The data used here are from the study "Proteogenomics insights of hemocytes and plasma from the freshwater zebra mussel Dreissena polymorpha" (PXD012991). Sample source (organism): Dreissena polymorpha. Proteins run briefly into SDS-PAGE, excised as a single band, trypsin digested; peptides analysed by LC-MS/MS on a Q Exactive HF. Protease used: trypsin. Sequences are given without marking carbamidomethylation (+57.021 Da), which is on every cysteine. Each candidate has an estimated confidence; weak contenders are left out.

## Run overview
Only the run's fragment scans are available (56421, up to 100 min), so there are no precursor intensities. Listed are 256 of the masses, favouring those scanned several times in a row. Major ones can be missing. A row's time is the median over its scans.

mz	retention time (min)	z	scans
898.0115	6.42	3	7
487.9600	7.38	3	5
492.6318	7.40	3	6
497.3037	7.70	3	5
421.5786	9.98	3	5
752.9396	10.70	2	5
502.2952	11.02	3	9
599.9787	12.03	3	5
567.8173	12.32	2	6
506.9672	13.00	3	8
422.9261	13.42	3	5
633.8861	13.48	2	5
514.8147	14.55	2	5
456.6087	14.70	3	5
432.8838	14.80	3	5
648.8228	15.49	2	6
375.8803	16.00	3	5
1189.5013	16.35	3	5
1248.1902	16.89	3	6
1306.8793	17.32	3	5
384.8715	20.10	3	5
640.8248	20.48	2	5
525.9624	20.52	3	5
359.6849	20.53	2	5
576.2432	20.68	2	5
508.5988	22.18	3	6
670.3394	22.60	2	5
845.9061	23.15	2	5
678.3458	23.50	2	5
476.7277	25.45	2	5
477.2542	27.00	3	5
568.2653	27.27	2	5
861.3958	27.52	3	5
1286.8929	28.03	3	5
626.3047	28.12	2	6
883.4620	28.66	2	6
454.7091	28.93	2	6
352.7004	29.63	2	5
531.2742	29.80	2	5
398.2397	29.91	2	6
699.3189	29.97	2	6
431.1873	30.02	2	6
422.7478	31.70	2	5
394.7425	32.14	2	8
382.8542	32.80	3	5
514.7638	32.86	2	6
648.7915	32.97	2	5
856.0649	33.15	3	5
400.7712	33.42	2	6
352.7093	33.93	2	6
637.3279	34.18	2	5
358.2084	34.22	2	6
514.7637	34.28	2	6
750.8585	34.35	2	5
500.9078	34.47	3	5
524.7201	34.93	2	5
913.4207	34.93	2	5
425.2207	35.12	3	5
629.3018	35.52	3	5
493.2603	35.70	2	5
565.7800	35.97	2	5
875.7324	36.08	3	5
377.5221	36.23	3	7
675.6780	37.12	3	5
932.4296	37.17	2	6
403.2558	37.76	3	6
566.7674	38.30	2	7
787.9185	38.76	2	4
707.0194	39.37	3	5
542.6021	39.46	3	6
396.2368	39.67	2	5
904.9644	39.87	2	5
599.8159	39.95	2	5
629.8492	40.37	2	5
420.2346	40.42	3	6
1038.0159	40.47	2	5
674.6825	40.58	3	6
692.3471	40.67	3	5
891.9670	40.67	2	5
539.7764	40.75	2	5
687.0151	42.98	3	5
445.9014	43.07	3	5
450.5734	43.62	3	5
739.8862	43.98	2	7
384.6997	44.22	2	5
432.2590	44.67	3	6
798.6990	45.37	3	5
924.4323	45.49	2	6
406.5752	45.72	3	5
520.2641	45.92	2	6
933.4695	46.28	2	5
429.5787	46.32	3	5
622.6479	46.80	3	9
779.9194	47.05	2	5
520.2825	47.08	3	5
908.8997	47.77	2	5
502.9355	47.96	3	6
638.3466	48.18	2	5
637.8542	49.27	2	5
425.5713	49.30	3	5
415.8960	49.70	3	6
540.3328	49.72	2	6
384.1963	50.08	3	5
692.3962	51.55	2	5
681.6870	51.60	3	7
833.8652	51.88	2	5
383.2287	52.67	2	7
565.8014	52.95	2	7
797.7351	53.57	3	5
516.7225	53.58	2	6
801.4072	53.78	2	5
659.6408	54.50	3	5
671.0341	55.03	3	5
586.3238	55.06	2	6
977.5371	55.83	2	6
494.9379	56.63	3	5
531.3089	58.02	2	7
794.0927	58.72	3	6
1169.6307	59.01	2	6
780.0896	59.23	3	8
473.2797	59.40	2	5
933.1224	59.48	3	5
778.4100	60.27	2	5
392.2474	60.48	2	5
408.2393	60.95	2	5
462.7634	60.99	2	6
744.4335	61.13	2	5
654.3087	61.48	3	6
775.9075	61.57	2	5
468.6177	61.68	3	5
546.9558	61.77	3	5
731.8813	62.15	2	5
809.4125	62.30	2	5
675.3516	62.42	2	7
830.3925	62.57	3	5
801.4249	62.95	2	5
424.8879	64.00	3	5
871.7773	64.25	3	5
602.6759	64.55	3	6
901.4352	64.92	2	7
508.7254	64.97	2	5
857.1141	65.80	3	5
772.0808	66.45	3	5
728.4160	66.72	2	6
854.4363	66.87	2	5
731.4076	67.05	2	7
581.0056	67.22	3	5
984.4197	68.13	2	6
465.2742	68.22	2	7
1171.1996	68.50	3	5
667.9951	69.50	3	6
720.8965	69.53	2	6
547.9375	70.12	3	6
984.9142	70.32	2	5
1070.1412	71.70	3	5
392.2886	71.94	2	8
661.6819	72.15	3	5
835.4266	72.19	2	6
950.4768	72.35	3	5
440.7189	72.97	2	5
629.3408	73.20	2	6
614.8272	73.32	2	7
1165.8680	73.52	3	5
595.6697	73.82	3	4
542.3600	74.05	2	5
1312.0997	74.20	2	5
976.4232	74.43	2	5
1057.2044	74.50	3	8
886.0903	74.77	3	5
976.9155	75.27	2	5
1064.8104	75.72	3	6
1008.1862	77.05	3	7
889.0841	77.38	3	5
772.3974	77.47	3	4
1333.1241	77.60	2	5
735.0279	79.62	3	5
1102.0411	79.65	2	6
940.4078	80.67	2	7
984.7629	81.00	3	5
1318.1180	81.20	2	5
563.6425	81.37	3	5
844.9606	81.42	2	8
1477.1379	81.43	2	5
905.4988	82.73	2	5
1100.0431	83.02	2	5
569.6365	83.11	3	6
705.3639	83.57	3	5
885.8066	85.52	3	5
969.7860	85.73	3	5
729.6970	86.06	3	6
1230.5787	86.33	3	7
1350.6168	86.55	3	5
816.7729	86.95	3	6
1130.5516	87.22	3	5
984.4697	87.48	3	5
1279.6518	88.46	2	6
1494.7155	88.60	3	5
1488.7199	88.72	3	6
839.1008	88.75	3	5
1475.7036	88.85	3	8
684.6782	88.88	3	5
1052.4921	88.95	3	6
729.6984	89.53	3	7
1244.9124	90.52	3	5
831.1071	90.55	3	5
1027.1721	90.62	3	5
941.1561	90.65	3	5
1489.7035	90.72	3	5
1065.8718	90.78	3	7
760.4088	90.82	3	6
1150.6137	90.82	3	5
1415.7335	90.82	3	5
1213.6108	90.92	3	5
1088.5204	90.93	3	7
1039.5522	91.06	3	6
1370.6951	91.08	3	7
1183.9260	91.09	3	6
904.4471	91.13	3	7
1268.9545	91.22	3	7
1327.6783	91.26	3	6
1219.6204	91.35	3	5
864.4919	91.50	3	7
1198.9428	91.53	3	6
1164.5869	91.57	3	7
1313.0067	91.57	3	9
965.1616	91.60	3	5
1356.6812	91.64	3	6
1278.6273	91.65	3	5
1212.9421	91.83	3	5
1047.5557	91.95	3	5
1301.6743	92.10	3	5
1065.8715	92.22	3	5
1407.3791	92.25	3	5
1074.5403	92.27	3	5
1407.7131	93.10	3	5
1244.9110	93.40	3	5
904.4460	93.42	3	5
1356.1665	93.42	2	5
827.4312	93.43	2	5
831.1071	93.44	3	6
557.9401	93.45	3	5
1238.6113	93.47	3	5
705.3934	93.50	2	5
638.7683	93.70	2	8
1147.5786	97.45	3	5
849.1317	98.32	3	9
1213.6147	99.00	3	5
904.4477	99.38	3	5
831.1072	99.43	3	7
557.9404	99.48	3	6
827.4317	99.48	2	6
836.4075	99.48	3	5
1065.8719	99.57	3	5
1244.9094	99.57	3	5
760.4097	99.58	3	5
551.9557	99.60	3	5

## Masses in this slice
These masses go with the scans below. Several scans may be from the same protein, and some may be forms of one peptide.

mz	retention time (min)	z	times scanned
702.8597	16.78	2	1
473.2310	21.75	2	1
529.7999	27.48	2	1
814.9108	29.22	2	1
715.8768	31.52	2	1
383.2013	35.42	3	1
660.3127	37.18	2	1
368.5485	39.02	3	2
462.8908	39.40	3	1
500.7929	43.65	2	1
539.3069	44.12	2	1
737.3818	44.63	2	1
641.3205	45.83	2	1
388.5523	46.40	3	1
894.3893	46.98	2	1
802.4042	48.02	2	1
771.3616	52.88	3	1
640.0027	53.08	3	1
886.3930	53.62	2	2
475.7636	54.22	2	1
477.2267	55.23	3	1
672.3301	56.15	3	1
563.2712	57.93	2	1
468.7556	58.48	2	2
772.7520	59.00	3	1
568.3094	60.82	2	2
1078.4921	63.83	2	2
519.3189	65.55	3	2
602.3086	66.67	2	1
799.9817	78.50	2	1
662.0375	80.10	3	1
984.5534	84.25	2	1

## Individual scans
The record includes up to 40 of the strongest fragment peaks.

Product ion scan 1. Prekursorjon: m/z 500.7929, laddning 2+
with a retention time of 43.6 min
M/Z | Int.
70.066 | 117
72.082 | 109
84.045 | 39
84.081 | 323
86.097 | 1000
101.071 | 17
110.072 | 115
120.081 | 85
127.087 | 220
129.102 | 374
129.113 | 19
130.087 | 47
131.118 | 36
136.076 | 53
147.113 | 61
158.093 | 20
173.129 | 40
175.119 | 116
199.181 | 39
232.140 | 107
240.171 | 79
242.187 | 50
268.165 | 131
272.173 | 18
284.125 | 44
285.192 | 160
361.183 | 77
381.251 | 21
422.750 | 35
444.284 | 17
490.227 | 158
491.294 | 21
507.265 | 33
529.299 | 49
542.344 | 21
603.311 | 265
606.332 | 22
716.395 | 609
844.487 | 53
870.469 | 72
First choice: no confident match

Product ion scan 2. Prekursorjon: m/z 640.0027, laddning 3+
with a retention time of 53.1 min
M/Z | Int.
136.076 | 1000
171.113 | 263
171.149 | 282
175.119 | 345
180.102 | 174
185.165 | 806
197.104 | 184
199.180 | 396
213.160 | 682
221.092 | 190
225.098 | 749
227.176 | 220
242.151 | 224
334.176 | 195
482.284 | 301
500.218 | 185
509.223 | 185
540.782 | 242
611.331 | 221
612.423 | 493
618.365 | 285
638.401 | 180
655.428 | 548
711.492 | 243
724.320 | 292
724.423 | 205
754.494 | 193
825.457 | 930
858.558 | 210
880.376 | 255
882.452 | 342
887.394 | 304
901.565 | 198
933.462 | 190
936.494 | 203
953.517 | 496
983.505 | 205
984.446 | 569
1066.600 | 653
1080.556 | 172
First choice: HSPSDLENHFVPLVK(+43.01)R
Conf.: 40%
Close rivals: something unlisted - 60%
From: Phosphatase PP2A regulatory subunit A/Splicing factor 3B subunit 1-like HEAT repeat domain-containing protein (DPMN_058194, A0A9D4C1Q3), if the peptide is right
Assignments:
ion	m/z
y1	175.119
a2	197.104
b2	225.098
b9-18(2+)	500.218
b9(2+)	509.223
y5-17	638.401
y5	655.428
y6	754.494
b8	880.376
y15-17(2+)	882.452
y7	901.565

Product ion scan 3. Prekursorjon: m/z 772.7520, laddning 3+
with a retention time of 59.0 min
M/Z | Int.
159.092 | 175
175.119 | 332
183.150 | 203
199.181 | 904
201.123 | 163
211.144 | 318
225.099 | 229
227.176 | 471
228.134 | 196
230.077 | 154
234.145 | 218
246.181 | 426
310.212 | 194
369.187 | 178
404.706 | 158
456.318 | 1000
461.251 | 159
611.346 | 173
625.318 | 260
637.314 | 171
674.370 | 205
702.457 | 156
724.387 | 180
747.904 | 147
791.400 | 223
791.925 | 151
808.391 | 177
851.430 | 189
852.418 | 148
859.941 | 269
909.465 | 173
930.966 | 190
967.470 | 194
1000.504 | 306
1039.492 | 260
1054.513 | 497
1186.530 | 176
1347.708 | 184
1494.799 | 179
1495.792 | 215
First choice: IIAEK(+43.01)HSPSDLENHFVPLVK
Conf.: 40%
Close rivals: something unlisted - 60%
From: Phosphatase PP2A regulatory subunit A/Splicing factor 3B subunit 1-like HEAT repeat domain-containing protein (DPMN_058194, A0A9D4C1Q3), if the peptide is right
Assignments:
ion	m/z
a2	199.181
b2	227.176
y2	246.181
internal VPL	310.212
y4	456.318
y6	702.457
y13(2+)	747.904
y15-17(2+)	851.430
y15(2+)	859.941
b16(2+)	930.966
y13	1494.799
y13 isotope	1495.792

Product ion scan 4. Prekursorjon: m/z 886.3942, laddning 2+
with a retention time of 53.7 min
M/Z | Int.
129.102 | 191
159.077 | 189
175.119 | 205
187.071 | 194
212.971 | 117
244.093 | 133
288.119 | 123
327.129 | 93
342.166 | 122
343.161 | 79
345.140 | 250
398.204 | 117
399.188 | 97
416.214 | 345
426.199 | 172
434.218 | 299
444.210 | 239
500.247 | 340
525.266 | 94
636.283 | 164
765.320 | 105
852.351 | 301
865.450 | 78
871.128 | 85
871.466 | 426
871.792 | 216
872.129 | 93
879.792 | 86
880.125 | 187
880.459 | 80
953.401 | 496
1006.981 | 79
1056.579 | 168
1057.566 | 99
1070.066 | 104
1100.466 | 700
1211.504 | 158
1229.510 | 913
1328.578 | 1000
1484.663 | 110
First choice: TGEGVVEFTSESDMQR
Conf.: 99%
From: RRM domain-containing protein (DPMN_096810, A0A9D4L936)
Assignments:
ion	m/z
b2	159.077
y1	175.119
internal GE	187.071
internal GEG	244.093
b3	288.119
b4-18	327.129
internal GEGV	343.161
b4	345.140
a5	416.214
b5-18	426.199
y3	434.218
b5	444.210
b6-18	525.266
y5	636.283
y6	765.320
y7	852.351
y8	953.401
y9	1100.466
y10-18	1211.504
y10	1229.510
y11	1328.578
y13	1484.663

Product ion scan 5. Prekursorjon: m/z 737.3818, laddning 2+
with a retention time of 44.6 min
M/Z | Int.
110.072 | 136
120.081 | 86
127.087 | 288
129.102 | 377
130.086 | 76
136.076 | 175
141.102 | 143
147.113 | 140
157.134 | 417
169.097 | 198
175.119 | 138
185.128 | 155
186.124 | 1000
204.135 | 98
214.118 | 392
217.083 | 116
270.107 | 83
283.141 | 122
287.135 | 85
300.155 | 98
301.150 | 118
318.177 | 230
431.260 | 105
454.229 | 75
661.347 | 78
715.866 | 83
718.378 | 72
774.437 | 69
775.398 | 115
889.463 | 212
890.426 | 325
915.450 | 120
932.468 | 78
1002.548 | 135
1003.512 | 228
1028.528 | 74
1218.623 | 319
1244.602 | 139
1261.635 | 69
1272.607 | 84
First choice: no peptide assigned

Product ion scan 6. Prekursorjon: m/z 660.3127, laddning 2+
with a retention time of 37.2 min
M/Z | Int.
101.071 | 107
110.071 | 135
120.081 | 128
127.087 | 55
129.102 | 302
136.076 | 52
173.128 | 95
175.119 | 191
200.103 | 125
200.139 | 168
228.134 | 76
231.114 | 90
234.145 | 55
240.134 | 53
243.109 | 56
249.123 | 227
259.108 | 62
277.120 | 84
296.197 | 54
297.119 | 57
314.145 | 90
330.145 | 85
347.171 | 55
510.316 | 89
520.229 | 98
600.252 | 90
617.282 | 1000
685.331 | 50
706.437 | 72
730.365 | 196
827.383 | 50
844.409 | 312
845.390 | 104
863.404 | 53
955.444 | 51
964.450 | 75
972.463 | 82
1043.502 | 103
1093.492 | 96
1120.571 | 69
First choice: EFAQNLPANCR
Conf.: 99%
From: Phosphatase PP2A regulatory subunit A/Splicing factor 3B subunit 1-like HEAT repeat domain-containing protein (DPMN_058194, A0A9D4C1Q3)
Assignments:
ion	m/z
imm Q	101.071
imm F	120.081
y1	175.119
internal AQ	200.103
internal NL-28	200.139
internal NL	228.134
internal QN	243.109
a2	249.123
b2-18	259.108
b2	277.120
internal AQN	314.145
b3-18	330.145
internal FAQ	347.171
y4	520.229
y5-17	600.252
y5	617.282
b6-18	685.331
y6	730.365
y7-17	827.383
y7	844.409
y8-17	955.444
y8	972.463
y9	1043.502

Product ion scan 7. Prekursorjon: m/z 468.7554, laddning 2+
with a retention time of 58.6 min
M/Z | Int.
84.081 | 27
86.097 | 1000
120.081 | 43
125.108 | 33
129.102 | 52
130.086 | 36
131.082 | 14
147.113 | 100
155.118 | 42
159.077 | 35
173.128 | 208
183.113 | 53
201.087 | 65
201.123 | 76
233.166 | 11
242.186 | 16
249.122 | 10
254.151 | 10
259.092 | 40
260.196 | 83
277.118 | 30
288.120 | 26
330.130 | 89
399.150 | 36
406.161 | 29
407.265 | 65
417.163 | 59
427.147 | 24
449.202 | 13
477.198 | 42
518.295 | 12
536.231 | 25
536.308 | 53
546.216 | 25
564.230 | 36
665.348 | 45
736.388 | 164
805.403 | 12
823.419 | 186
First choice: LSAEEFLK
Conf.: 99%
From: Actin-related protein 2/3 complex subunit 4 (DPMN_120424, A0A9D4GJS2)
Assignments:
ion	m/z
imm K-17	84.081
imm L/I	86.097
imm F	120.081
y1-18	129.102
y1-17	130.086
internal SA-28	131.082
y1	147.113
internal SA	159.077
a2	173.128
b2-18	183.113
internal AE	201.087
b2	201.123
y2-18	242.186
internal EF-28	249.122
b3-18	254.151
internal EE	259.092
y2	260.196
internal EF	277.118
internal SAE	288.120
internal AEE	330.130
internal EEF	406.161
y3	407.265
internal SAEE	417.163
internal AEEF	477.198
y4-18	518.295
y4	536.308
y5	665.348
y6	736.388
y7-18	805.403
y7	823.419

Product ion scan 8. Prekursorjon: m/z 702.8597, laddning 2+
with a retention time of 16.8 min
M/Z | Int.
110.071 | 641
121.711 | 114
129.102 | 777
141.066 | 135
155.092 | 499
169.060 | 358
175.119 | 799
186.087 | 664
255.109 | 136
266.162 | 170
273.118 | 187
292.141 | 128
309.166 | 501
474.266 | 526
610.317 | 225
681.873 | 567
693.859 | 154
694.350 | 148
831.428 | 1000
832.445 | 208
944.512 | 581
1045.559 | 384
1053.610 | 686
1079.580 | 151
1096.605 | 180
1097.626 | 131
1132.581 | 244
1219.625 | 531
First choice: GQSSTIKNDAVER
Conf.: 99%
From: V-SNARE coiled-coil homology domain-containing protein (DPMN_100117, A0A9D4LGW5)
Assignments:
ion	m/z
b2-17	169.060
y1	175.119
b2	186.087
b3-18	255.109
b3	273.118
y4	474.266
y11(2+)	610.317
y7	831.428
y8	944.512
y9	1045.559
y10	1132.581
y11	1219.625

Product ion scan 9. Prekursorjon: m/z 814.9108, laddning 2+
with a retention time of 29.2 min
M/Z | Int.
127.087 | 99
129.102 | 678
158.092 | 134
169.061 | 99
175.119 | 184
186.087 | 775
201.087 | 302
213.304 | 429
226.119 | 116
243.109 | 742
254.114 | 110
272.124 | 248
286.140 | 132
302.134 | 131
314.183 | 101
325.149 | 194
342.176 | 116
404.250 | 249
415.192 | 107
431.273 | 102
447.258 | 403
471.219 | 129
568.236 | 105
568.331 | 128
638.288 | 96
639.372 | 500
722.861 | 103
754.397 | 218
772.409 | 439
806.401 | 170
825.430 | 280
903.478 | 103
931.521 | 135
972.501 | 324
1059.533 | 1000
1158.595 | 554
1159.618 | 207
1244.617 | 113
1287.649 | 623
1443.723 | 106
First choice: NAGVEVSFADAHKQR
Conf.: 99%
From: RRM domain-containing protein (DPMN_096810, A0A9D4L936)
Assignments:
ion	m/z
a2	158.092
b2-17	169.061
y1	175.119
b2	186.087
b3	243.109
internal GVE	286.140
a4	314.183
b4-17	325.149
b4	342.176
y3	431.273
b5	471.219
y4	568.331
y5	639.372
y6	754.397
prec-17(2+)	806.401
y7	825.430
y8	972.501
y9	1059.533
y10	1158.595
y11	1287.649
y13	1443.723

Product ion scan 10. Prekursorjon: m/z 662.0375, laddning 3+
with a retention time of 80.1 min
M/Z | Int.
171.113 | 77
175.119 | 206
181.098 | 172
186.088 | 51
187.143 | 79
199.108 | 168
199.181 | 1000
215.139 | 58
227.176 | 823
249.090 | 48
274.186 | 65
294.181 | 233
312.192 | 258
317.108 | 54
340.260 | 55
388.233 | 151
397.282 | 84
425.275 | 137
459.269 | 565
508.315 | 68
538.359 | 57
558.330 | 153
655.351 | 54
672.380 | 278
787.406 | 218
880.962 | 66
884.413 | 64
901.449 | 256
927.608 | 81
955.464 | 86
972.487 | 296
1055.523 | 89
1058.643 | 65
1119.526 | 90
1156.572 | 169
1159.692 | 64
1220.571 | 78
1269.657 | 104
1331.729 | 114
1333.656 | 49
First choice: LLLPTILTM(+15.99)ANDNVANVR
Conf.: 99%
From: Phosphatase PP2A regulatory subunit A/Splicing factor 3B subunit 1-like HEAT repeat domain-containing protein (DPMN_058194, A0A9D4C1Q3)
Assignments:
ion	m/z
internal VA	171.113
y1	175.119
internal PT-18	181.098
internal AN	186.088
internal TI-28	187.143
internal PT	199.108
a2	199.181
internal TI	215.139
b2	227.176
internal TM(+15.99)	249.090
y2	274.186
internal LPT-18	294.181
internal LPT	312.192
b3	340.260
y3	388.233
internal LLPT	425.275
y4	459.269
b5	538.359
y6-17	655.351
y6	672.380
y7	787.406
y8	901.449
y9-17	955.464
y9	972.487
y10-64	1055.523
y10	1119.526
y11-64	1156.572
y11	1220.571
y12-64	1269.657
y12	1333.656

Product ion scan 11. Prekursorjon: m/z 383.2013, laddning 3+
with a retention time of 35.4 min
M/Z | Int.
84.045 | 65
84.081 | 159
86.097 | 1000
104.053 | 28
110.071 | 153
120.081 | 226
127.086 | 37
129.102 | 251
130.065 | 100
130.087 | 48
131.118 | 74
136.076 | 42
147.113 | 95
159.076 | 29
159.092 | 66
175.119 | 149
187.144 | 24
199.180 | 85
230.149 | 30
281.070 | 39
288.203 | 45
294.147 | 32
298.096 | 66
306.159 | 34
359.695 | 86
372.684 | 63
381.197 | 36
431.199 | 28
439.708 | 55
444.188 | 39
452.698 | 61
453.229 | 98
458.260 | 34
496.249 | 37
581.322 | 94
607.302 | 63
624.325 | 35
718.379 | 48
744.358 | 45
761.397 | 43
First choice: unknown

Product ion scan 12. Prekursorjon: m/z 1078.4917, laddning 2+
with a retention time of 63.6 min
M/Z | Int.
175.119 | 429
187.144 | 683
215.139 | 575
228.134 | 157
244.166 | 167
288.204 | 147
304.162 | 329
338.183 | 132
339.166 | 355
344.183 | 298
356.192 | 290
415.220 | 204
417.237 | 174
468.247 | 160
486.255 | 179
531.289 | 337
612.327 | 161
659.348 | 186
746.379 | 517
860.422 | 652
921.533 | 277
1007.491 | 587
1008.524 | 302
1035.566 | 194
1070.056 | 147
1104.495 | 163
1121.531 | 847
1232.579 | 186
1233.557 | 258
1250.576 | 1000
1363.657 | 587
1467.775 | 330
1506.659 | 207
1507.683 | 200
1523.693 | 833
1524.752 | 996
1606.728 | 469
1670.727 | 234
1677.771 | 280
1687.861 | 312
First choice: TLEAAM(+15.99)CLENFNSQNIER
Conf.: 99%
From: Actin-related protein 2/3 complex subunit 4 (DPMN_120424, A0A9D4GJS2)
Assignments:
ion	m/z
y1	175.119
a2	187.144
b2	215.139
internal NI	228.134
y2	304.162
b3	344.183
internal QNI	356.192
b4	415.220
b5-18	468.247
b5	486.255
y4	531.289
y5	659.348
y6	746.379
y7	860.422
y8	1007.491
y9	1121.531
y10-17	1233.557
y10	1250.576
y11	1363.657
y12-17	1506.659
y12	1523.693
y13-64	1606.728
y13	1670.727
y14-64	1677.771

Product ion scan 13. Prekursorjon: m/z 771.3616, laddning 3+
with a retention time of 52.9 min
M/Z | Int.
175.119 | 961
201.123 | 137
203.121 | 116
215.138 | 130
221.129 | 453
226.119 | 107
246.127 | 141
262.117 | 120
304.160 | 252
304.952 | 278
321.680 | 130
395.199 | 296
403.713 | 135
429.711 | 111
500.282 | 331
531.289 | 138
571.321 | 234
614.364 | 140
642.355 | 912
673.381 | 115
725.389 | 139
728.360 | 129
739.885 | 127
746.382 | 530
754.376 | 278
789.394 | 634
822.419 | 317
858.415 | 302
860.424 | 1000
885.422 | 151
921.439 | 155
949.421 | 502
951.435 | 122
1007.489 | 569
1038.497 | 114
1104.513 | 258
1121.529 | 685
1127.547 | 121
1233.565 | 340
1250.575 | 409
Compared with scan 12, the neutral mass is about 156.09 Da heavier. Recurring here: that scan's y1, y2, y4, y6, y7, y8, y9 and y10. Moved by the same mass: scan 12's b3 to 500.282 (b4 here), b4 to 571.321 (b5 here), b5 to 642.355 (b6 here).
First choice: RTLEAAM(+15.99)CLENFNSQNIER
Conf.: 99%
From: Actin-related protein 2/3 complex subunit 4 (DPMN_120424, A0A9D4GJS2)
Assignments:
ion	m/z
y1	175.119
internal TL	215.138
internal NF	262.117
y2	304.160
b6(2+)	321.680
b7(2+)	395.199
b4	500.282
y4	531.289
b5	571.321
a6	614.364
b6	642.355
b7-64	725.389
y6-18	728.360
y6	746.382
b7	789.394
y7	860.424
b8-64	885.422
b8	949.421
y8	1007.489
y9-17	1104.513
y9	1121.529
b10-64	1127.547
y10-17	1233.565
y10	1250.575

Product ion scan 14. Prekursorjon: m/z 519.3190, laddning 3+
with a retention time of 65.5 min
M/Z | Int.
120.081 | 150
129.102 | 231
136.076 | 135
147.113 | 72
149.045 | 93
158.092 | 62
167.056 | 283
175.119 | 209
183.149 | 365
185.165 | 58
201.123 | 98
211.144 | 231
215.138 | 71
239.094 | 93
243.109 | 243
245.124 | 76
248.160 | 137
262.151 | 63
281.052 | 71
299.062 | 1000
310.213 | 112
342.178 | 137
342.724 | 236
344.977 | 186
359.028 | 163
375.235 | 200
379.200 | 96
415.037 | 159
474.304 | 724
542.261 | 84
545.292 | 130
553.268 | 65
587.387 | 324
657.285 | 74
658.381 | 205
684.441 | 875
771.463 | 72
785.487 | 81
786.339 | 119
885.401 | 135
First choice: SSKELLLTPIVISR
Conf.: 99%
From: Actin-related protein 2/3 complex subunit 4 (DPMN_120424, A0A9D4GJS2)
Assignments:
ion	m/z
y1-17	158.092
y1	175.119
internal PI-28	183.149
internal IS	201.123
internal PI	211.144
internal LT	215.138
y2-17	245.124
y2	262.151
internal PIV	310.213
y6(2+)	342.724
y3	375.235
y4	474.304
b5	545.292
y5	587.387
b6	658.381
y6	684.441
b7	771.463
y7	785.487
Likely interfering peptide: NQVQTVVEDYMTK (3+, m/z 518.92): y1 147.113, b2 243.109, y2 248.160, b3 342.178, y3 379.200, y4 542.261, y6 786.339, y7 885.401

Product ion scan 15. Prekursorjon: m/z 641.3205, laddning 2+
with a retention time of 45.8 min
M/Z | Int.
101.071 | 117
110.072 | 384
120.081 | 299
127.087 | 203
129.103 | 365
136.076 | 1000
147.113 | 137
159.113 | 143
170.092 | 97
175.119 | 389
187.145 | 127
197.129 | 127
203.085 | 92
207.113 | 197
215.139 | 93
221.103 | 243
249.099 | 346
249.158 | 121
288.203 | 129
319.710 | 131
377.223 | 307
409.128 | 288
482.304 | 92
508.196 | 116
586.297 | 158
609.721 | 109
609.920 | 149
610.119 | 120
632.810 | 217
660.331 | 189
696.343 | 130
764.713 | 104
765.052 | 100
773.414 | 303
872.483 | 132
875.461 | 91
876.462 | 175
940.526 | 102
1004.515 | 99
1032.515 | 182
First choice: RLSGGDWFTSR
Conf.: 60%
Close rivals: something unlisted - 40%
From: Phosphatase PP2A regulatory subunit A/Splicing factor 3B subunit 1-like HEAT repeat domain-containing protein (DPMN_058194, A0A9D4C1Q3), if the peptide is right
Assignments:
ion	m/z
imm F	120.081
y1	175.119
b6	586.297
prec-17(2+)	632.810
y5	696.343

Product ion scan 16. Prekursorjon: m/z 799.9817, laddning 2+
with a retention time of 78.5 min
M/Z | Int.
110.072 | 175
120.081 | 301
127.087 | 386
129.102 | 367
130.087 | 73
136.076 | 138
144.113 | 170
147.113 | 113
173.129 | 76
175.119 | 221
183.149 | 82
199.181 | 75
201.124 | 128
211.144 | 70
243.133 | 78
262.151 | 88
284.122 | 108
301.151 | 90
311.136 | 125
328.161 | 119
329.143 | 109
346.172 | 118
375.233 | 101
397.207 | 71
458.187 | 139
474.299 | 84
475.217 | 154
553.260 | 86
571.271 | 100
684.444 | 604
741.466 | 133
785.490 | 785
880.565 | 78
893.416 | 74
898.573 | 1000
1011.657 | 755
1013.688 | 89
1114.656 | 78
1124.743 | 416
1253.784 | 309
Compared with scan 14, this peptide measures about 43.01 Da heavier. Shared peaks include scan 14's y1, y2, y3, y4, y6 and y7.
First choice: SSK(+43.01)ELLLTPIVISR
Conf.: 80%
Close rivals: (+43.01)-SSKELLLTPIVISR - 10%
The peaks do not settle the modification site.
From: Actin-related protein 2/3 complex subunit 4 (DPMN_120424, A0A9D4GJS2)
Assignments under the best match:
ion	m/z
internal IS-28	173.129
y1	175.119
internal PI-28	183.149
internal IS	201.124
internal PI	211.144
internal EL	243.133
y2	262.151
internal K(+43.01)E	301.151
b3-18	328.161
b3-17	329.143
b3	346.172
y3	375.233
b4-17	458.187
y4	474.299
b4	475.217
b5-17	571.271
y6	684.444
y7	785.490
y8-18	880.565
y8	898.573
y9	1011.657
y10	1124.743
y11	1253.784

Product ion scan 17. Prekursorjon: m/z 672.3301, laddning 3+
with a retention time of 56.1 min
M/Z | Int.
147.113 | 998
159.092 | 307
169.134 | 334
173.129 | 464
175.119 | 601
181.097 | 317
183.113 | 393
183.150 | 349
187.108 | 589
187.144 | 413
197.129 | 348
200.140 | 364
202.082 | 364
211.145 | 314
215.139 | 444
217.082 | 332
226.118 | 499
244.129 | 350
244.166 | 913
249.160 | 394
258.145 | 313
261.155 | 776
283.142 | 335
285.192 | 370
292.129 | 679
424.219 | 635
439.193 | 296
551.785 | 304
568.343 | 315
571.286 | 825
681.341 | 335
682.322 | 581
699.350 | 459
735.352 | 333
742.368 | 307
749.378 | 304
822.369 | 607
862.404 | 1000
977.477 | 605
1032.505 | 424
First choice: YKSNLESESLYQFYNK as its M+2 isotope
Conf.: 90%
From: DH domain-containing protein (DPMN_124233, A0A9D4JS03)
Assignments:
ion	m/z
y1	147.113
b3-18(2+)	181.097
y2-17	244.129
y2	261.155
y3	424.219
y4	571.286
y5-17	682.322
y5	699.350
y6	862.404

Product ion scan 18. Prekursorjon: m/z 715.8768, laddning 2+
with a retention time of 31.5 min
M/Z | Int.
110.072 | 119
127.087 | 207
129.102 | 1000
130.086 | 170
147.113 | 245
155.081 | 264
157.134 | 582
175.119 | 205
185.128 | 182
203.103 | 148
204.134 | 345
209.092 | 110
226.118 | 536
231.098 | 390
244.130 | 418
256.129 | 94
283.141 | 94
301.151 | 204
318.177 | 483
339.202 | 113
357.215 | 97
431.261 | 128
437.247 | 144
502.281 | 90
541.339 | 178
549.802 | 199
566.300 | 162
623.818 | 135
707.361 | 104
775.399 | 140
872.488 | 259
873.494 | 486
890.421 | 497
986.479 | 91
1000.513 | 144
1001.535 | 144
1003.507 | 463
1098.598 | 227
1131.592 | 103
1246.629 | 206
First choice: AIDKLDNTEINGK
Conf.: 99%
From: RRM domain-containing protein (DPMN_096810, A0A9D4L936)
Assignments:
ion	m/z
y1-18	129.102
y1-17	130.086
y1	147.113
a2	157.134
b2	185.128
internal TE-28	203.103
y2	204.134
internal TE	231.098
internal DK	244.130
y3-17	301.151
y3	318.177
internal IDK	357.215
y4	431.261
b5	541.339
y10(2+)	566.300
y11(2+)	623.818
prec-17(2+)	707.361
y7	775.399
y8	890.421
y9-17	986.479
y9	1003.507
y10	1131.592
y11	1246.629

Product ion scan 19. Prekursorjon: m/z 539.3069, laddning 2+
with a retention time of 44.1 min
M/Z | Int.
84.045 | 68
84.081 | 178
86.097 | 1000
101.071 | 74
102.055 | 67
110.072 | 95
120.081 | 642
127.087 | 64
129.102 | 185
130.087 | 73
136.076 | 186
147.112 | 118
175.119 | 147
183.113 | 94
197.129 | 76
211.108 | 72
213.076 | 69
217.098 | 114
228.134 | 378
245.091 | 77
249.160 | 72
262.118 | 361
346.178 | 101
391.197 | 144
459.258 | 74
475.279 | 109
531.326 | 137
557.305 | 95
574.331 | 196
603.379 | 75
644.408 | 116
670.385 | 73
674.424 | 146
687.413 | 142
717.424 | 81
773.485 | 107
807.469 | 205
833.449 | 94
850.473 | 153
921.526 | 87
First choice: FNVAK(+43.01)SLQK
Conf.: 70%
Close rivals: something unlisted - 30%
From: Phosphatase PP2A regulatory subunit A/Splicing factor 3B subunit 1-like HEAT repeat domain-containing protein (DPMN_058194, A0A9D4C1Q3), if the peptide is right
Assignments:
ion	m/z
imm Q-17	84.045
imm K-17	84.081
imm L/I	86.097
imm Q	101.071
imm F	120.081
y1-18	129.102
y1-17	130.087
y1	147.112
b2-17	245.091
b2	262.118
y4	475.279
y6	717.424

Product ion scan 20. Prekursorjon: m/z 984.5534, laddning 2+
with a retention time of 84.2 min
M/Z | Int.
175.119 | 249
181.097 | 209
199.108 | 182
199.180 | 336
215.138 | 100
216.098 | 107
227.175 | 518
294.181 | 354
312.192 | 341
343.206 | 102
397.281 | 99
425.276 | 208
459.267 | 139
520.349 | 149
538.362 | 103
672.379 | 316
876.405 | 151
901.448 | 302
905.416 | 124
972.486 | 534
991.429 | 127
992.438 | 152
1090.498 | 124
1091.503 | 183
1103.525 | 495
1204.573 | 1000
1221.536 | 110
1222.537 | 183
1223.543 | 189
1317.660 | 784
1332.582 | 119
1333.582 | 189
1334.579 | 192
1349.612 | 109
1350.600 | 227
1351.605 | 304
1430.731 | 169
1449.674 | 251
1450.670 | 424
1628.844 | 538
Relative to scan 10, the neutral mass is about 16.00 Da lighter. The peaks in common include that scan's b2, b5, y1, y4, y6, y8 and y9. Shifted by that mass: scan 10's y10 to 1103.525, y11 to 1204.573, y12 to 1317.660.
First choice: LLLPTILTMANDNVANVR
Conf.: 99%
From: Phosphatase PP2A regulatory subunit A/Splicing factor 3B subunit 1-like HEAT repeat domain-containing protein (DPMN_058194, A0A9D4C1Q3)
Assignments:
ion	m/z
y1	175.119
internal PT-18	181.097
internal PT	199.108
a2	199.180
internal TI	215.138
b2	227.175
internal LPT-18	294.181
internal LPT	312.192
internal LLPT	425.276
y4	459.267
b5-18	520.349
b5	538.362
y6	672.379
y8	901.448
y9	972.486
y10	1103.525
y11	1204.573
y12	1317.660
y13	1430.731
y15	1628.844
Likely interfering peptide: GMNTLVQMVDELSNEER (2+, m/z 982.96): y7 876.405, y8 991.429, y9 1090.498, y10 1221.536

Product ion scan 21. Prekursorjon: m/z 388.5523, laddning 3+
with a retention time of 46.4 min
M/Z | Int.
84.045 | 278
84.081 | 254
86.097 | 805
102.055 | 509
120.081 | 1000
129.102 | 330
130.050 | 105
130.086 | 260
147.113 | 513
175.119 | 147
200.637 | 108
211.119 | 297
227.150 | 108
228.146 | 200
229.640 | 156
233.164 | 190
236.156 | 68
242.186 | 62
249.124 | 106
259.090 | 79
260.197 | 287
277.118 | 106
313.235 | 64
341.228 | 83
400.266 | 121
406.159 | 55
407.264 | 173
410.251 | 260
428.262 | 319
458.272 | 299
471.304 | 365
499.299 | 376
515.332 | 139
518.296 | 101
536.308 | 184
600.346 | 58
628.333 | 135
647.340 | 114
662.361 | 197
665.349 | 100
Against scan 7, this peptide measures about 227.14 Da heavier. Shared peaks include scan 7's y1, y2, y3, y4 and y5. Moved by the same mass: scan 7's b2 to 428.262 (b4 here).
First choice: ARLSAEEFLK
Conf.: 99%
From: Actin-related protein 2/3 complex subunit 4 (DPMN_120424, A0A9D4GJS2)
Assignments:
ion	m/z
imm E-18	84.045
imm K-17	84.081
imm L/I	86.097
imm E	102.055
imm F	120.081
y1-18	129.102
y1-17	130.086
y1	147.113
b2-17	211.119
b2	228.146
y2-18	242.186
internal EF-28	249.124
internal EE	259.090
y2	260.197
internal EF	277.118
a3	313.235
b3	341.228
a4	400.266
internal EEF	406.159
y3	407.264
b4-18	410.251
b4	428.262
a5	471.304
b5	499.299
y4-18	518.296
y4	536.308
y5-18	647.340
y5	665.349

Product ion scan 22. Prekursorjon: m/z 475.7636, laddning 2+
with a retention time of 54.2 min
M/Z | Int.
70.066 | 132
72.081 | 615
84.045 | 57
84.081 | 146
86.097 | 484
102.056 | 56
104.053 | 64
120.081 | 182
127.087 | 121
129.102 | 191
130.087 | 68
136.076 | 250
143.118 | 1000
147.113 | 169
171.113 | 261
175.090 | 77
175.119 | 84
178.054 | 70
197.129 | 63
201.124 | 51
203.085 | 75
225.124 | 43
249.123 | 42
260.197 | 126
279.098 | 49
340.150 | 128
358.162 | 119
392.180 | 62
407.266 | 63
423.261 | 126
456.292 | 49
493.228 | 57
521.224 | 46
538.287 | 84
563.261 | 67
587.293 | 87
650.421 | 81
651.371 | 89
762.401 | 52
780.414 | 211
First choice: AVELDYLK
Conf.: 99%
From: Phosphatase PP2A regulatory subunit A/Splicing factor 3B subunit 1-like HEAT repeat domain-containing protein (DPMN_058194, A0A9D4C1Q3)
Assignments:
ion	m/z
imm V	72.081
imm E-18	84.045
imm K-17	84.081
imm L/I	86.097
imm E	102.056
y1-18	129.102
y1-17	130.087
imm Y	136.076
a2	143.118
y1	147.113
b2	171.113
y2	260.197
internal DY	279.098
internal ELD-18	340.150
internal ELD	358.162
internal LDY	392.180
y3	423.261
internal ELDY	521.224
y4	538.287
y5	651.371
y6-18	762.401
y6	780.414

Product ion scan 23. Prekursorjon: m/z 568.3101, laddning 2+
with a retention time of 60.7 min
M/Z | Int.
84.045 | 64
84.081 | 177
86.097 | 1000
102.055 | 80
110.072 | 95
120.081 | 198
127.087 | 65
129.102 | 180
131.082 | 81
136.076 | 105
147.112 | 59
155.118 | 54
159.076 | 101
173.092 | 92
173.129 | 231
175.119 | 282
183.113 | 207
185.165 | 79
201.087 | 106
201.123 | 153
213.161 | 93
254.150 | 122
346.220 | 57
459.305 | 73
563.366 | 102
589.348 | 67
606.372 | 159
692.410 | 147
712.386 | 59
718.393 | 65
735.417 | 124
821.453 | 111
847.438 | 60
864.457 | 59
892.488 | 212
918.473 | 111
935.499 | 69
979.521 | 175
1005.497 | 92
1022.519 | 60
Compared with scan 7, this peptide measures about 199.11 Da heavier. Shared peaks include that scan's b2. Moved by the same mass: that scan's y1 to 346.220 (y2 here), y2 to 459.305 (y3 here), y3 to 606.372 (y4 here), y4 to 735.417 (y5 here), y5 to 864.457 (y6 here).
First choice: LSAEEFLK(+43.01)R
Conf.: 90%
From: Actin-related protein 2/3 complex subunit 4 (DPMN_120424, A0A9D4GJS2)
Assignments:
ion	m/z
imm E-18	84.045
imm L/I	86.097
imm E	102.055
imm F	120.081
internal SA-28	131.082
internal SA	159.076
internal AE-28	173.092
a2	173.129
y1	175.119
b2-18	183.113
internal AE	201.087
b2	201.123
b3-18	254.150
y2	346.220
y3	459.305
y4-17	589.348
y4	606.372
y5-17	718.393
y5	735.417
y6-17	847.438
y6	864.457
y7-17	918.473
y7	935.499
y8-17	1005.497
y8	1022.519

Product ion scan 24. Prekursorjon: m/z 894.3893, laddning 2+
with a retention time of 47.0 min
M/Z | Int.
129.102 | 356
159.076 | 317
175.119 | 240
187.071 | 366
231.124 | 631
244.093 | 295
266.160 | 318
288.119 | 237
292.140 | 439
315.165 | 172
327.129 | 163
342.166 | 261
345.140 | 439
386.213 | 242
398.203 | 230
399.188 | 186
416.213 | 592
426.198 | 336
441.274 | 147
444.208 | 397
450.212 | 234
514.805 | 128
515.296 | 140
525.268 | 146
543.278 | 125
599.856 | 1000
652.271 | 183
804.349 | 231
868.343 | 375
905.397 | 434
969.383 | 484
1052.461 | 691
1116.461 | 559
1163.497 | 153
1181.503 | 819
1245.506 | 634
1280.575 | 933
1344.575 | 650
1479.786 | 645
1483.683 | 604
Relative to scan 4, the neutral mass is about 15.99 Da heavier. The peaks in common include scan 4's b2, b3, b4, b5 and y1. Shifted by that mass: scan 4's y3 to 450.212, y5 to 652.271, y7 to 868.343, y8 to 969.383, y9 to 1116.461.
First choice: TGEGVVEFTSESDM(+15.99)QR
Conf.: 99%
From: RRM domain-containing protein (DPMN_096810, A0A9D4L936)
Assignments:
ion	m/z
b2	159.076
y1	175.119
internal GEG	244.093
b3	288.119
b4-18	327.129
b4	345.140
y3-64	386.213
a5	416.213
b5-18	426.198
b5	444.208
y3	450.212
b6-18	525.268
b6	543.278
y5	652.271
y7-64	804.349
y7	868.343
y8-64	905.397
y8	969.383
y9-64	1052.461
y9	1116.461
y10-64	1181.503
y10	1245.506
y11-64	1280.575
y11	1344.575

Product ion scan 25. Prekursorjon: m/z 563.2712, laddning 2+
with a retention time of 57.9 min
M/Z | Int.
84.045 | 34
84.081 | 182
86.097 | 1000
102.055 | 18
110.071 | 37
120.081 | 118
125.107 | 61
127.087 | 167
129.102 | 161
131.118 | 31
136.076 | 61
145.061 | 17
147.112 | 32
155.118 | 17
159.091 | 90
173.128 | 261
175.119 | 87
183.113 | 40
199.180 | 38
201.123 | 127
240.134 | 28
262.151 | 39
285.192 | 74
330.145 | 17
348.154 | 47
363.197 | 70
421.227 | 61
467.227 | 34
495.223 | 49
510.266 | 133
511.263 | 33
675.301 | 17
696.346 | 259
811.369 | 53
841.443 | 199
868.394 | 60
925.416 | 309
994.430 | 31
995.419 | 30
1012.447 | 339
First choice: LSGGDWFTSR
Conf.: 99%
From: Phosphatase PP2A regulatory subunit A/Splicing factor 3B subunit 1-like HEAT repeat domain-containing protein (DPMN_058194, A0A9D4C1Q3)
Assignments:
ion	m/z
imm L/I	86.097
imm F	120.081
internal SG	145.061
imm W	159.091
a2	173.128
y1	175.119
b2-18	183.113
b2	201.123
b3-18	240.134
y2	262.151
y3	363.197
y4	510.266
y5	696.346
y6	811.369
y7	868.394
y8	925.416
y9-18	994.430
y9-17	995.419
y9	1012.447

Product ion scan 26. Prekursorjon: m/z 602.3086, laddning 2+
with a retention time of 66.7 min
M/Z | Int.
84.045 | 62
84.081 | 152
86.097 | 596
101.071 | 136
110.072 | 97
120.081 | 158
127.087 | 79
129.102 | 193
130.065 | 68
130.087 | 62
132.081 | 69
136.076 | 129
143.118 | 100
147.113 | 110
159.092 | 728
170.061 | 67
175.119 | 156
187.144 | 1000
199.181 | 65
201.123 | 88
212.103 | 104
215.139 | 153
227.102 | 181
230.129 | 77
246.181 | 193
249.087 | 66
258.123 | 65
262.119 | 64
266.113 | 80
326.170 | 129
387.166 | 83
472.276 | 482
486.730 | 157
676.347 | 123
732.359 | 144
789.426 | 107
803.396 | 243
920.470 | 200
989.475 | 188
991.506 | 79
First choice: TLWAEMPEVK
Conf.: 99%
From: DH domain-containing protein (DPMN_124233, A0A9D4JS03)
Assignments:
ion	m/z
imm E-18	84.045
imm K-17	84.081
imm L/I	86.097
y1-18	129.102
y1-17	130.087
y1	147.113
imm W	159.092
a2	187.144
b2	215.139
internal PE	227.102
internal WA-28	230.129
y2	246.181
internal WA	258.123
internal PEV	326.170
internal WAE	387.166
y4	472.276
y8-17(2+)	486.730
y6	732.359
y7	803.396
y8	989.475
Likely interfering peptide: NPAMLQELMR (2+, m/z 601.80): y1 175.119, b2 212.103, y5 676.347, y6 789.426, y7 920.470, y8 991.506

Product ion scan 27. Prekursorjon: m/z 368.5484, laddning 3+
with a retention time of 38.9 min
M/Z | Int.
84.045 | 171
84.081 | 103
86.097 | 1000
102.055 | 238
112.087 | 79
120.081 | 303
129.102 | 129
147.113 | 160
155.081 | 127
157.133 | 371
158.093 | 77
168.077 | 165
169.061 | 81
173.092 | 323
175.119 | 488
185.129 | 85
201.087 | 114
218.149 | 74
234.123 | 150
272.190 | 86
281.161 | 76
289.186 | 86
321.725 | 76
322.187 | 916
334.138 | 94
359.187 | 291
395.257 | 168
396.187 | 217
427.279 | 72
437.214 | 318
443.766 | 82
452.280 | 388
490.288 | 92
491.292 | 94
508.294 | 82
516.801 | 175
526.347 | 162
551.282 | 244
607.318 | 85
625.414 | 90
First choice: AENFVVLRR
Conf.: 99%
From: Actin-related protein 2/3 complex subunit 4 (DPMN_120424, A0A9D4GJS2)
Assignments:
ion	m/z
imm E-18	84.045
imm L/I	86.097
imm E	102.055
imm R-17	112.087
imm F	120.081
y1-17	158.093
a2	173.092
y1	175.119
b2	201.087
y4(2+)	272.190
y5(2+)	321.725
y6(2+)	395.257
y3-17	427.279
y7-17(2+)	443.766
y7(2+)	452.280
y8(2+)	516.801
y4-17	526.347
y5-17	625.414

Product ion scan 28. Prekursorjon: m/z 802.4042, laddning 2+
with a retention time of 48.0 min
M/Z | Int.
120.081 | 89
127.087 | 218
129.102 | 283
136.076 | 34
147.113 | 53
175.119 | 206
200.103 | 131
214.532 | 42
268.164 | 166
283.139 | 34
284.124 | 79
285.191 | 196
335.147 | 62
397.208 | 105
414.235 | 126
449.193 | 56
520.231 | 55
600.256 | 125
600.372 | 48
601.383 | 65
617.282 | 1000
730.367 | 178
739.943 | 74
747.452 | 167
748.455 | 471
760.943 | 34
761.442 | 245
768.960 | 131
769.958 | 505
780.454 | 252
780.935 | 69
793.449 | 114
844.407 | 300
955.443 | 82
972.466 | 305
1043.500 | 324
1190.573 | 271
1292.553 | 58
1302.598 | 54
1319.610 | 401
Relative to scan 6, this peptide measures about 284.18 Da heavier. Recurring here: that scan's y1, y4, y5, y6, y7, y8 and y9.
First choice: IK(+43.01)EFAQNLPANCR
Conf.: 75%
Close rivals: (+43.01)-IKEFAQNLPANCR - 10%
The peaks do not settle the modification site.
From: Phosphatase PP2A regulatory subunit A/Splicing factor 3B subunit 1-like HEAT repeat domain-containing protein (DPMN_058194, A0A9D4C1Q3)
Assignments under the best match:
ion	m/z
imm F	120.081
y1	175.119
internal AQ	200.103
b2-17	268.164
internal PAN	283.139
b2	285.191
y2	335.147
b3-17	397.208
b3	414.235
y3	449.193
y4	520.231
y5-17	600.256
y5	617.282
y6	730.367
y7	844.407
y8-17	955.443
y8	972.466
y9	1043.500
y10	1190.573
y11-17	1302.598
y11	1319.610

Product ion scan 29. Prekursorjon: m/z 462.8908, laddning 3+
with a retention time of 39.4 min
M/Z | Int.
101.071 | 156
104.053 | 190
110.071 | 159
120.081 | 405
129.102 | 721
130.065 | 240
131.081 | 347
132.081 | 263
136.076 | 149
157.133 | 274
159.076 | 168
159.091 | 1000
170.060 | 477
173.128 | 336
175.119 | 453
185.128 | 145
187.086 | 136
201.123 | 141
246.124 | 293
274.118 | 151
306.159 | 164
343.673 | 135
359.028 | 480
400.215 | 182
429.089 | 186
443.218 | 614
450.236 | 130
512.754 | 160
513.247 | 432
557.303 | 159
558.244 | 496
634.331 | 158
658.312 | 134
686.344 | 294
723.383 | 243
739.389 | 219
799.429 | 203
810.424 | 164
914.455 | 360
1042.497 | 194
First choice: ASWQDLKDHMR
Conf.: 99%
From: RRM domain-containing protein (DPMN_096810, A0A9D4L936)
Assignments:
ion	m/z
imm Q	101.071
imm M	104.053
imm H	110.071
a2	131.081
b2	159.076
imm W	159.091
y1	175.119
internal SW-28	246.124
internal SW	274.118
y2	306.159
y5(2+)	343.673
y6(2+)	400.215
y3	443.218
y8-18(2+)	512.754
y8-17(2+)	513.247
y4	558.244
y10(2+)	658.312
y5	686.344
y6	799.429
y7	914.455

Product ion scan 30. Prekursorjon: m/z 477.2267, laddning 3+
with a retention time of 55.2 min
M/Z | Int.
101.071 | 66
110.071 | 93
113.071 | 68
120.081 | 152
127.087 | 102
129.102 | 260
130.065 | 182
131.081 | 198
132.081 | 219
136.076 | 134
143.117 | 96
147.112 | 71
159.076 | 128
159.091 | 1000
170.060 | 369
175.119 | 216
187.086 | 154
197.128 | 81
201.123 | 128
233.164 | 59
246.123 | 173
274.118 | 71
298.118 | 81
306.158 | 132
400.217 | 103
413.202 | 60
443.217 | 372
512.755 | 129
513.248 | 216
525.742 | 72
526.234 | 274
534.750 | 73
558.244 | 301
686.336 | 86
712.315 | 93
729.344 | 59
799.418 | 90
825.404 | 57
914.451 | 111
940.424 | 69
First choice: no reliable match

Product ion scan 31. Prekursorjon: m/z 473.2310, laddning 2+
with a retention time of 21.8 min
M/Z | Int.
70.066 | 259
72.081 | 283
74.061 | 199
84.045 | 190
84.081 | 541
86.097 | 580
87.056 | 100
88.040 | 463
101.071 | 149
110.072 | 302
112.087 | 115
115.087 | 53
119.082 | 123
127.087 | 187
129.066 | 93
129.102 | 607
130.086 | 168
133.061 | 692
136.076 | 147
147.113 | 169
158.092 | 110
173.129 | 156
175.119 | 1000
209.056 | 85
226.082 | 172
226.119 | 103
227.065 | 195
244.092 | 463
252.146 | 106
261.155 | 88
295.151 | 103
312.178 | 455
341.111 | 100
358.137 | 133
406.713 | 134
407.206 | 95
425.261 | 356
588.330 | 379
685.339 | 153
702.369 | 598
First choice: DQNYLHR
Conf.: 99%
From: Phosphatase PP2A regulatory subunit A/Splicing factor 3B subunit 1-like HEAT repeat domain-containing protein (DPMN_058194, A0A9D4C1Q3)
Assignments:
ion	m/z
imm Q-17	84.045
imm L/I	86.097
imm N	87.056
a1	88.040
imm Q	101.071
imm H	110.072
imm R-17	112.087
imm Y	136.076
y1-17	158.092
y1	175.119
b2-18	226.082
b2-17	227.065
b2	244.092
y2-17	295.151
y2	312.178
b3-17	341.111
b3	358.137
y6-17(2+)	407.206
y3	425.261
y4	588.330
y5-17	685.339
y5	702.369

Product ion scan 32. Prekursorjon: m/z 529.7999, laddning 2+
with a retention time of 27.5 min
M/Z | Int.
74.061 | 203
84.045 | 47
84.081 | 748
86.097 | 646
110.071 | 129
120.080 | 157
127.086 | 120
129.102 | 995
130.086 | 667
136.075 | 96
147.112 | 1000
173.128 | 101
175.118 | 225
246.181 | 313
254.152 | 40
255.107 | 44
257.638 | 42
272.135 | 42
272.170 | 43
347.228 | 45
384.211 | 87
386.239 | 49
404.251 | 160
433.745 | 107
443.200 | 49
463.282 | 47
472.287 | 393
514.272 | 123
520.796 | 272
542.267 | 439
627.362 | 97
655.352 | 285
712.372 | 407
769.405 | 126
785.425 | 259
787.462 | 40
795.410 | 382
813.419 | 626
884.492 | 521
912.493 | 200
First choice: DRGNVLGTVK
Conf.: 99%
From: DH domain-containing protein (DPMN_124233, A0A9D4JS03)
Assignments:
ion	m/z
imm T	74.061
imm K-17	84.081
imm L/I	86.097
y1-18	129.102
y1-17	130.086
y1	147.112
y2	246.181
b2-17	255.107
b2	272.135
y3	347.228
y4-18	386.239
y4	404.251
b4	443.200
y9-18(2+)	463.282
y9(2+)	472.287
a5	514.272
prec-18(2+)	520.796
b5	542.267
b6	655.352
b7	712.372
a8	785.425
y8	787.462
b8-18	795.410
b8	813.419
a9	884.492
b9	912.493

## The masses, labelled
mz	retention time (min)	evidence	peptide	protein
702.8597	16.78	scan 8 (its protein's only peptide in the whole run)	GQSSTIKNDAVER	V-SNARE coiled-coil homology domain-containing protein (A0A9D4LGW5) (rests on one peptide)
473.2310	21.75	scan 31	DQNYLHR	Phosphatase PP2A regulatory subunit A/Splicing factor 3B subunit 1-like HEAT repeat domain-containing protein (A0A9D4C1Q3)
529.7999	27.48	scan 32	DRGNVLGTVK	DH domain-containing protein (A0A9D4JS03)
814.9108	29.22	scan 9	NAGVEVSFADAHKQR	RRM domain-containing protein (A0A9D4L936)
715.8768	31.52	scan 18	AIDKLDNTEINGK	RRM domain-containing protein (A0A9D4L936)
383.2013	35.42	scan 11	unknown	-
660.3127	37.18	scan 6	EFAQNLPANCR	Phosphatase PP2A regulatory subunit A/Splicing factor 3B subunit 1-like HEAT repeat domain-containing protein (A0A9D4C1Q3)
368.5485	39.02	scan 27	AENFVVLRR	Actin-related protein 2/3 complex subunit 4 (A0A9D4GJS2)
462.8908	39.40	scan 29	ASWQDLKDHMR	RRM domain-containing protein (A0A9D4L936)
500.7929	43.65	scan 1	unknown	-
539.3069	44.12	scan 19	FNVAK(+43.01)SLQK (uncertain)	Phosphatase PP2A regulatory subunit A/Splicing factor 3B subunit 1-like HEAT repeat domain-containing protein (A0A9D4C1Q3), if the peptide is right
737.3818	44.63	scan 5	unknown	-
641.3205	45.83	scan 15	RLSGGDWFTSR (uncertain)	Phosphatase PP2A regulatory subunit A/Splicing factor 3B subunit 1-like HEAT repeat domain-containing protein (A0A9D4C1Q3), if the peptide is right
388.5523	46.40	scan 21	ARLSAEEFLK	Actin-related protein 2/3 complex subunit 4 (A0A9D4GJS2)
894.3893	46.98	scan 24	TGEGVVEFTSESDM(+15.99)QR	RRM domain-containing protein (A0A9D4L936)
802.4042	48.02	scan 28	IK(+43.01)EFAQNLPANCR (site uncertain)	Phosphatase PP2A regulatory subunit A/Splicing factor 3B subunit 1-like HEAT repeat domain-containing protein (A0A9D4C1Q3)
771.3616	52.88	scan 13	RTLEAAM(+15.99)CLENFNSQNIER	Actin-related protein 2/3 complex subunit 4 (A0A9D4GJS2)
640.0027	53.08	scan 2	HSPSDLENHFVPLVK(+43.01)R (only a guess)	Phosphatase PP2A regulatory subunit A/Splicing factor 3B subunit 1-like HEAT repeat domain-containing protein (A0A9D4C1Q3), if the peptide is right
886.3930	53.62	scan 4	TGEGVVEFTSESDMQR	RRM domain-containing protein (A0A9D4L936)
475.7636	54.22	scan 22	AVELDYLK	Phosphatase PP2A regulatory subunit A/Splicing factor 3B subunit 1-like HEAT repeat domain-containing protein (A0A9D4C1Q3)
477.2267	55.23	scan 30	unknown	-
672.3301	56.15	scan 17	YKSNLESESLYQFYNK as its M+2 isotope	DH domain-containing protein (A0A9D4JS03)
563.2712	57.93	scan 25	LSGGDWFTSR	Phosphatase PP2A regulatory subunit A/Splicing factor 3B subunit 1-like HEAT repeat domain-containing protein (A0A9D4C1Q3)
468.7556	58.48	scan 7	LSAEEFLK	Actin-related protein 2/3 complex subunit 4 (A0A9D4GJS2)
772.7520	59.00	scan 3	IIAEK(+43.01)HSPSDLENHFVPLVK (only a guess)	Phosphatase PP2A regulatory subunit A/Splicing factor 3B subunit 1-like HEAT repeat domain-containing protein (A0A9D4C1Q3), if the peptide is right
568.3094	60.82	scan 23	LSAEEFLK(+43.01)R	Actin-related protein 2/3 complex subunit 4 (A0A9D4GJS2)
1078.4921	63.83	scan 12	TLEAAM(+15.99)CLENFNSQNIER	Actin-related protein 2/3 complex subunit 4 (A0A9D4GJS2)
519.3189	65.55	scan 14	SSKELLLTPIVISR	Actin-related protein 2/3 complex subunit 4 (A0A9D4GJS2)
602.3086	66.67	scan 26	TLWAEMPEVK	DH domain-containing protein (A0A9D4JS03)
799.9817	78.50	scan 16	SSK(+43.01)ELLLTPIVISR (site uncertain)	Actin-related protein 2/3 complex subunit 4 (A0A9D4GJS2)
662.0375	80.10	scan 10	LLLPTILTM(+15.99)ANDNVANVR	Phosphatase PP2A regulatory subunit A/Splicing factor 3B subunit 1-like HEAT repeat domain-containing protein (A0A9D4C1Q3)
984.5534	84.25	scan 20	LLLPTILTMANDNVANVR	Phosphatase PP2A regulatory subunit A/Splicing factor 3B subunit 1-like HEAT repeat domain-containing protein (A0A9D4C1Q3)

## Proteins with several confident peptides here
- Scans 4, 9, 18, 24 and 29: 4 peptides of RRM domain-containing protein (DPMN_096810, A0A9D4L936). These scans cover residues 153-207 of its 268 residues.
- Scans 6, 10, 20, 22, 25, 28 and 31: 6 peptides of Phosphatase PP2A regulatory subunit A/Splicing factor 3B subunit 1-like HEAT repeat domain-containing protein (DPMN_058194, A0A9D4C1Q3). These scans cover residues 177-186, 237-244, 348-360, 534-540 and 562-579 of its 631 residues. Scans 2, 3, 15 and 19 may belong here too.
- Scans 7, 12, 13, 14, 16, 21, 23 and 27: 7 peptides of Actin-related protein 2/3 complex subunit 4 (DPMN_120424, A0A9D4GJS2). These scans cover residues 14-32, 42-55, 98-106 and 157-167 of its 168 residues.
- Scans 17, 26 and 32: 3 peptides of DH domain-containing protein (DPMN_124233, A0A9D4JS03). These scans cover residues 603-612, 1152-1167 and 1252-1261 of its 1390 residues.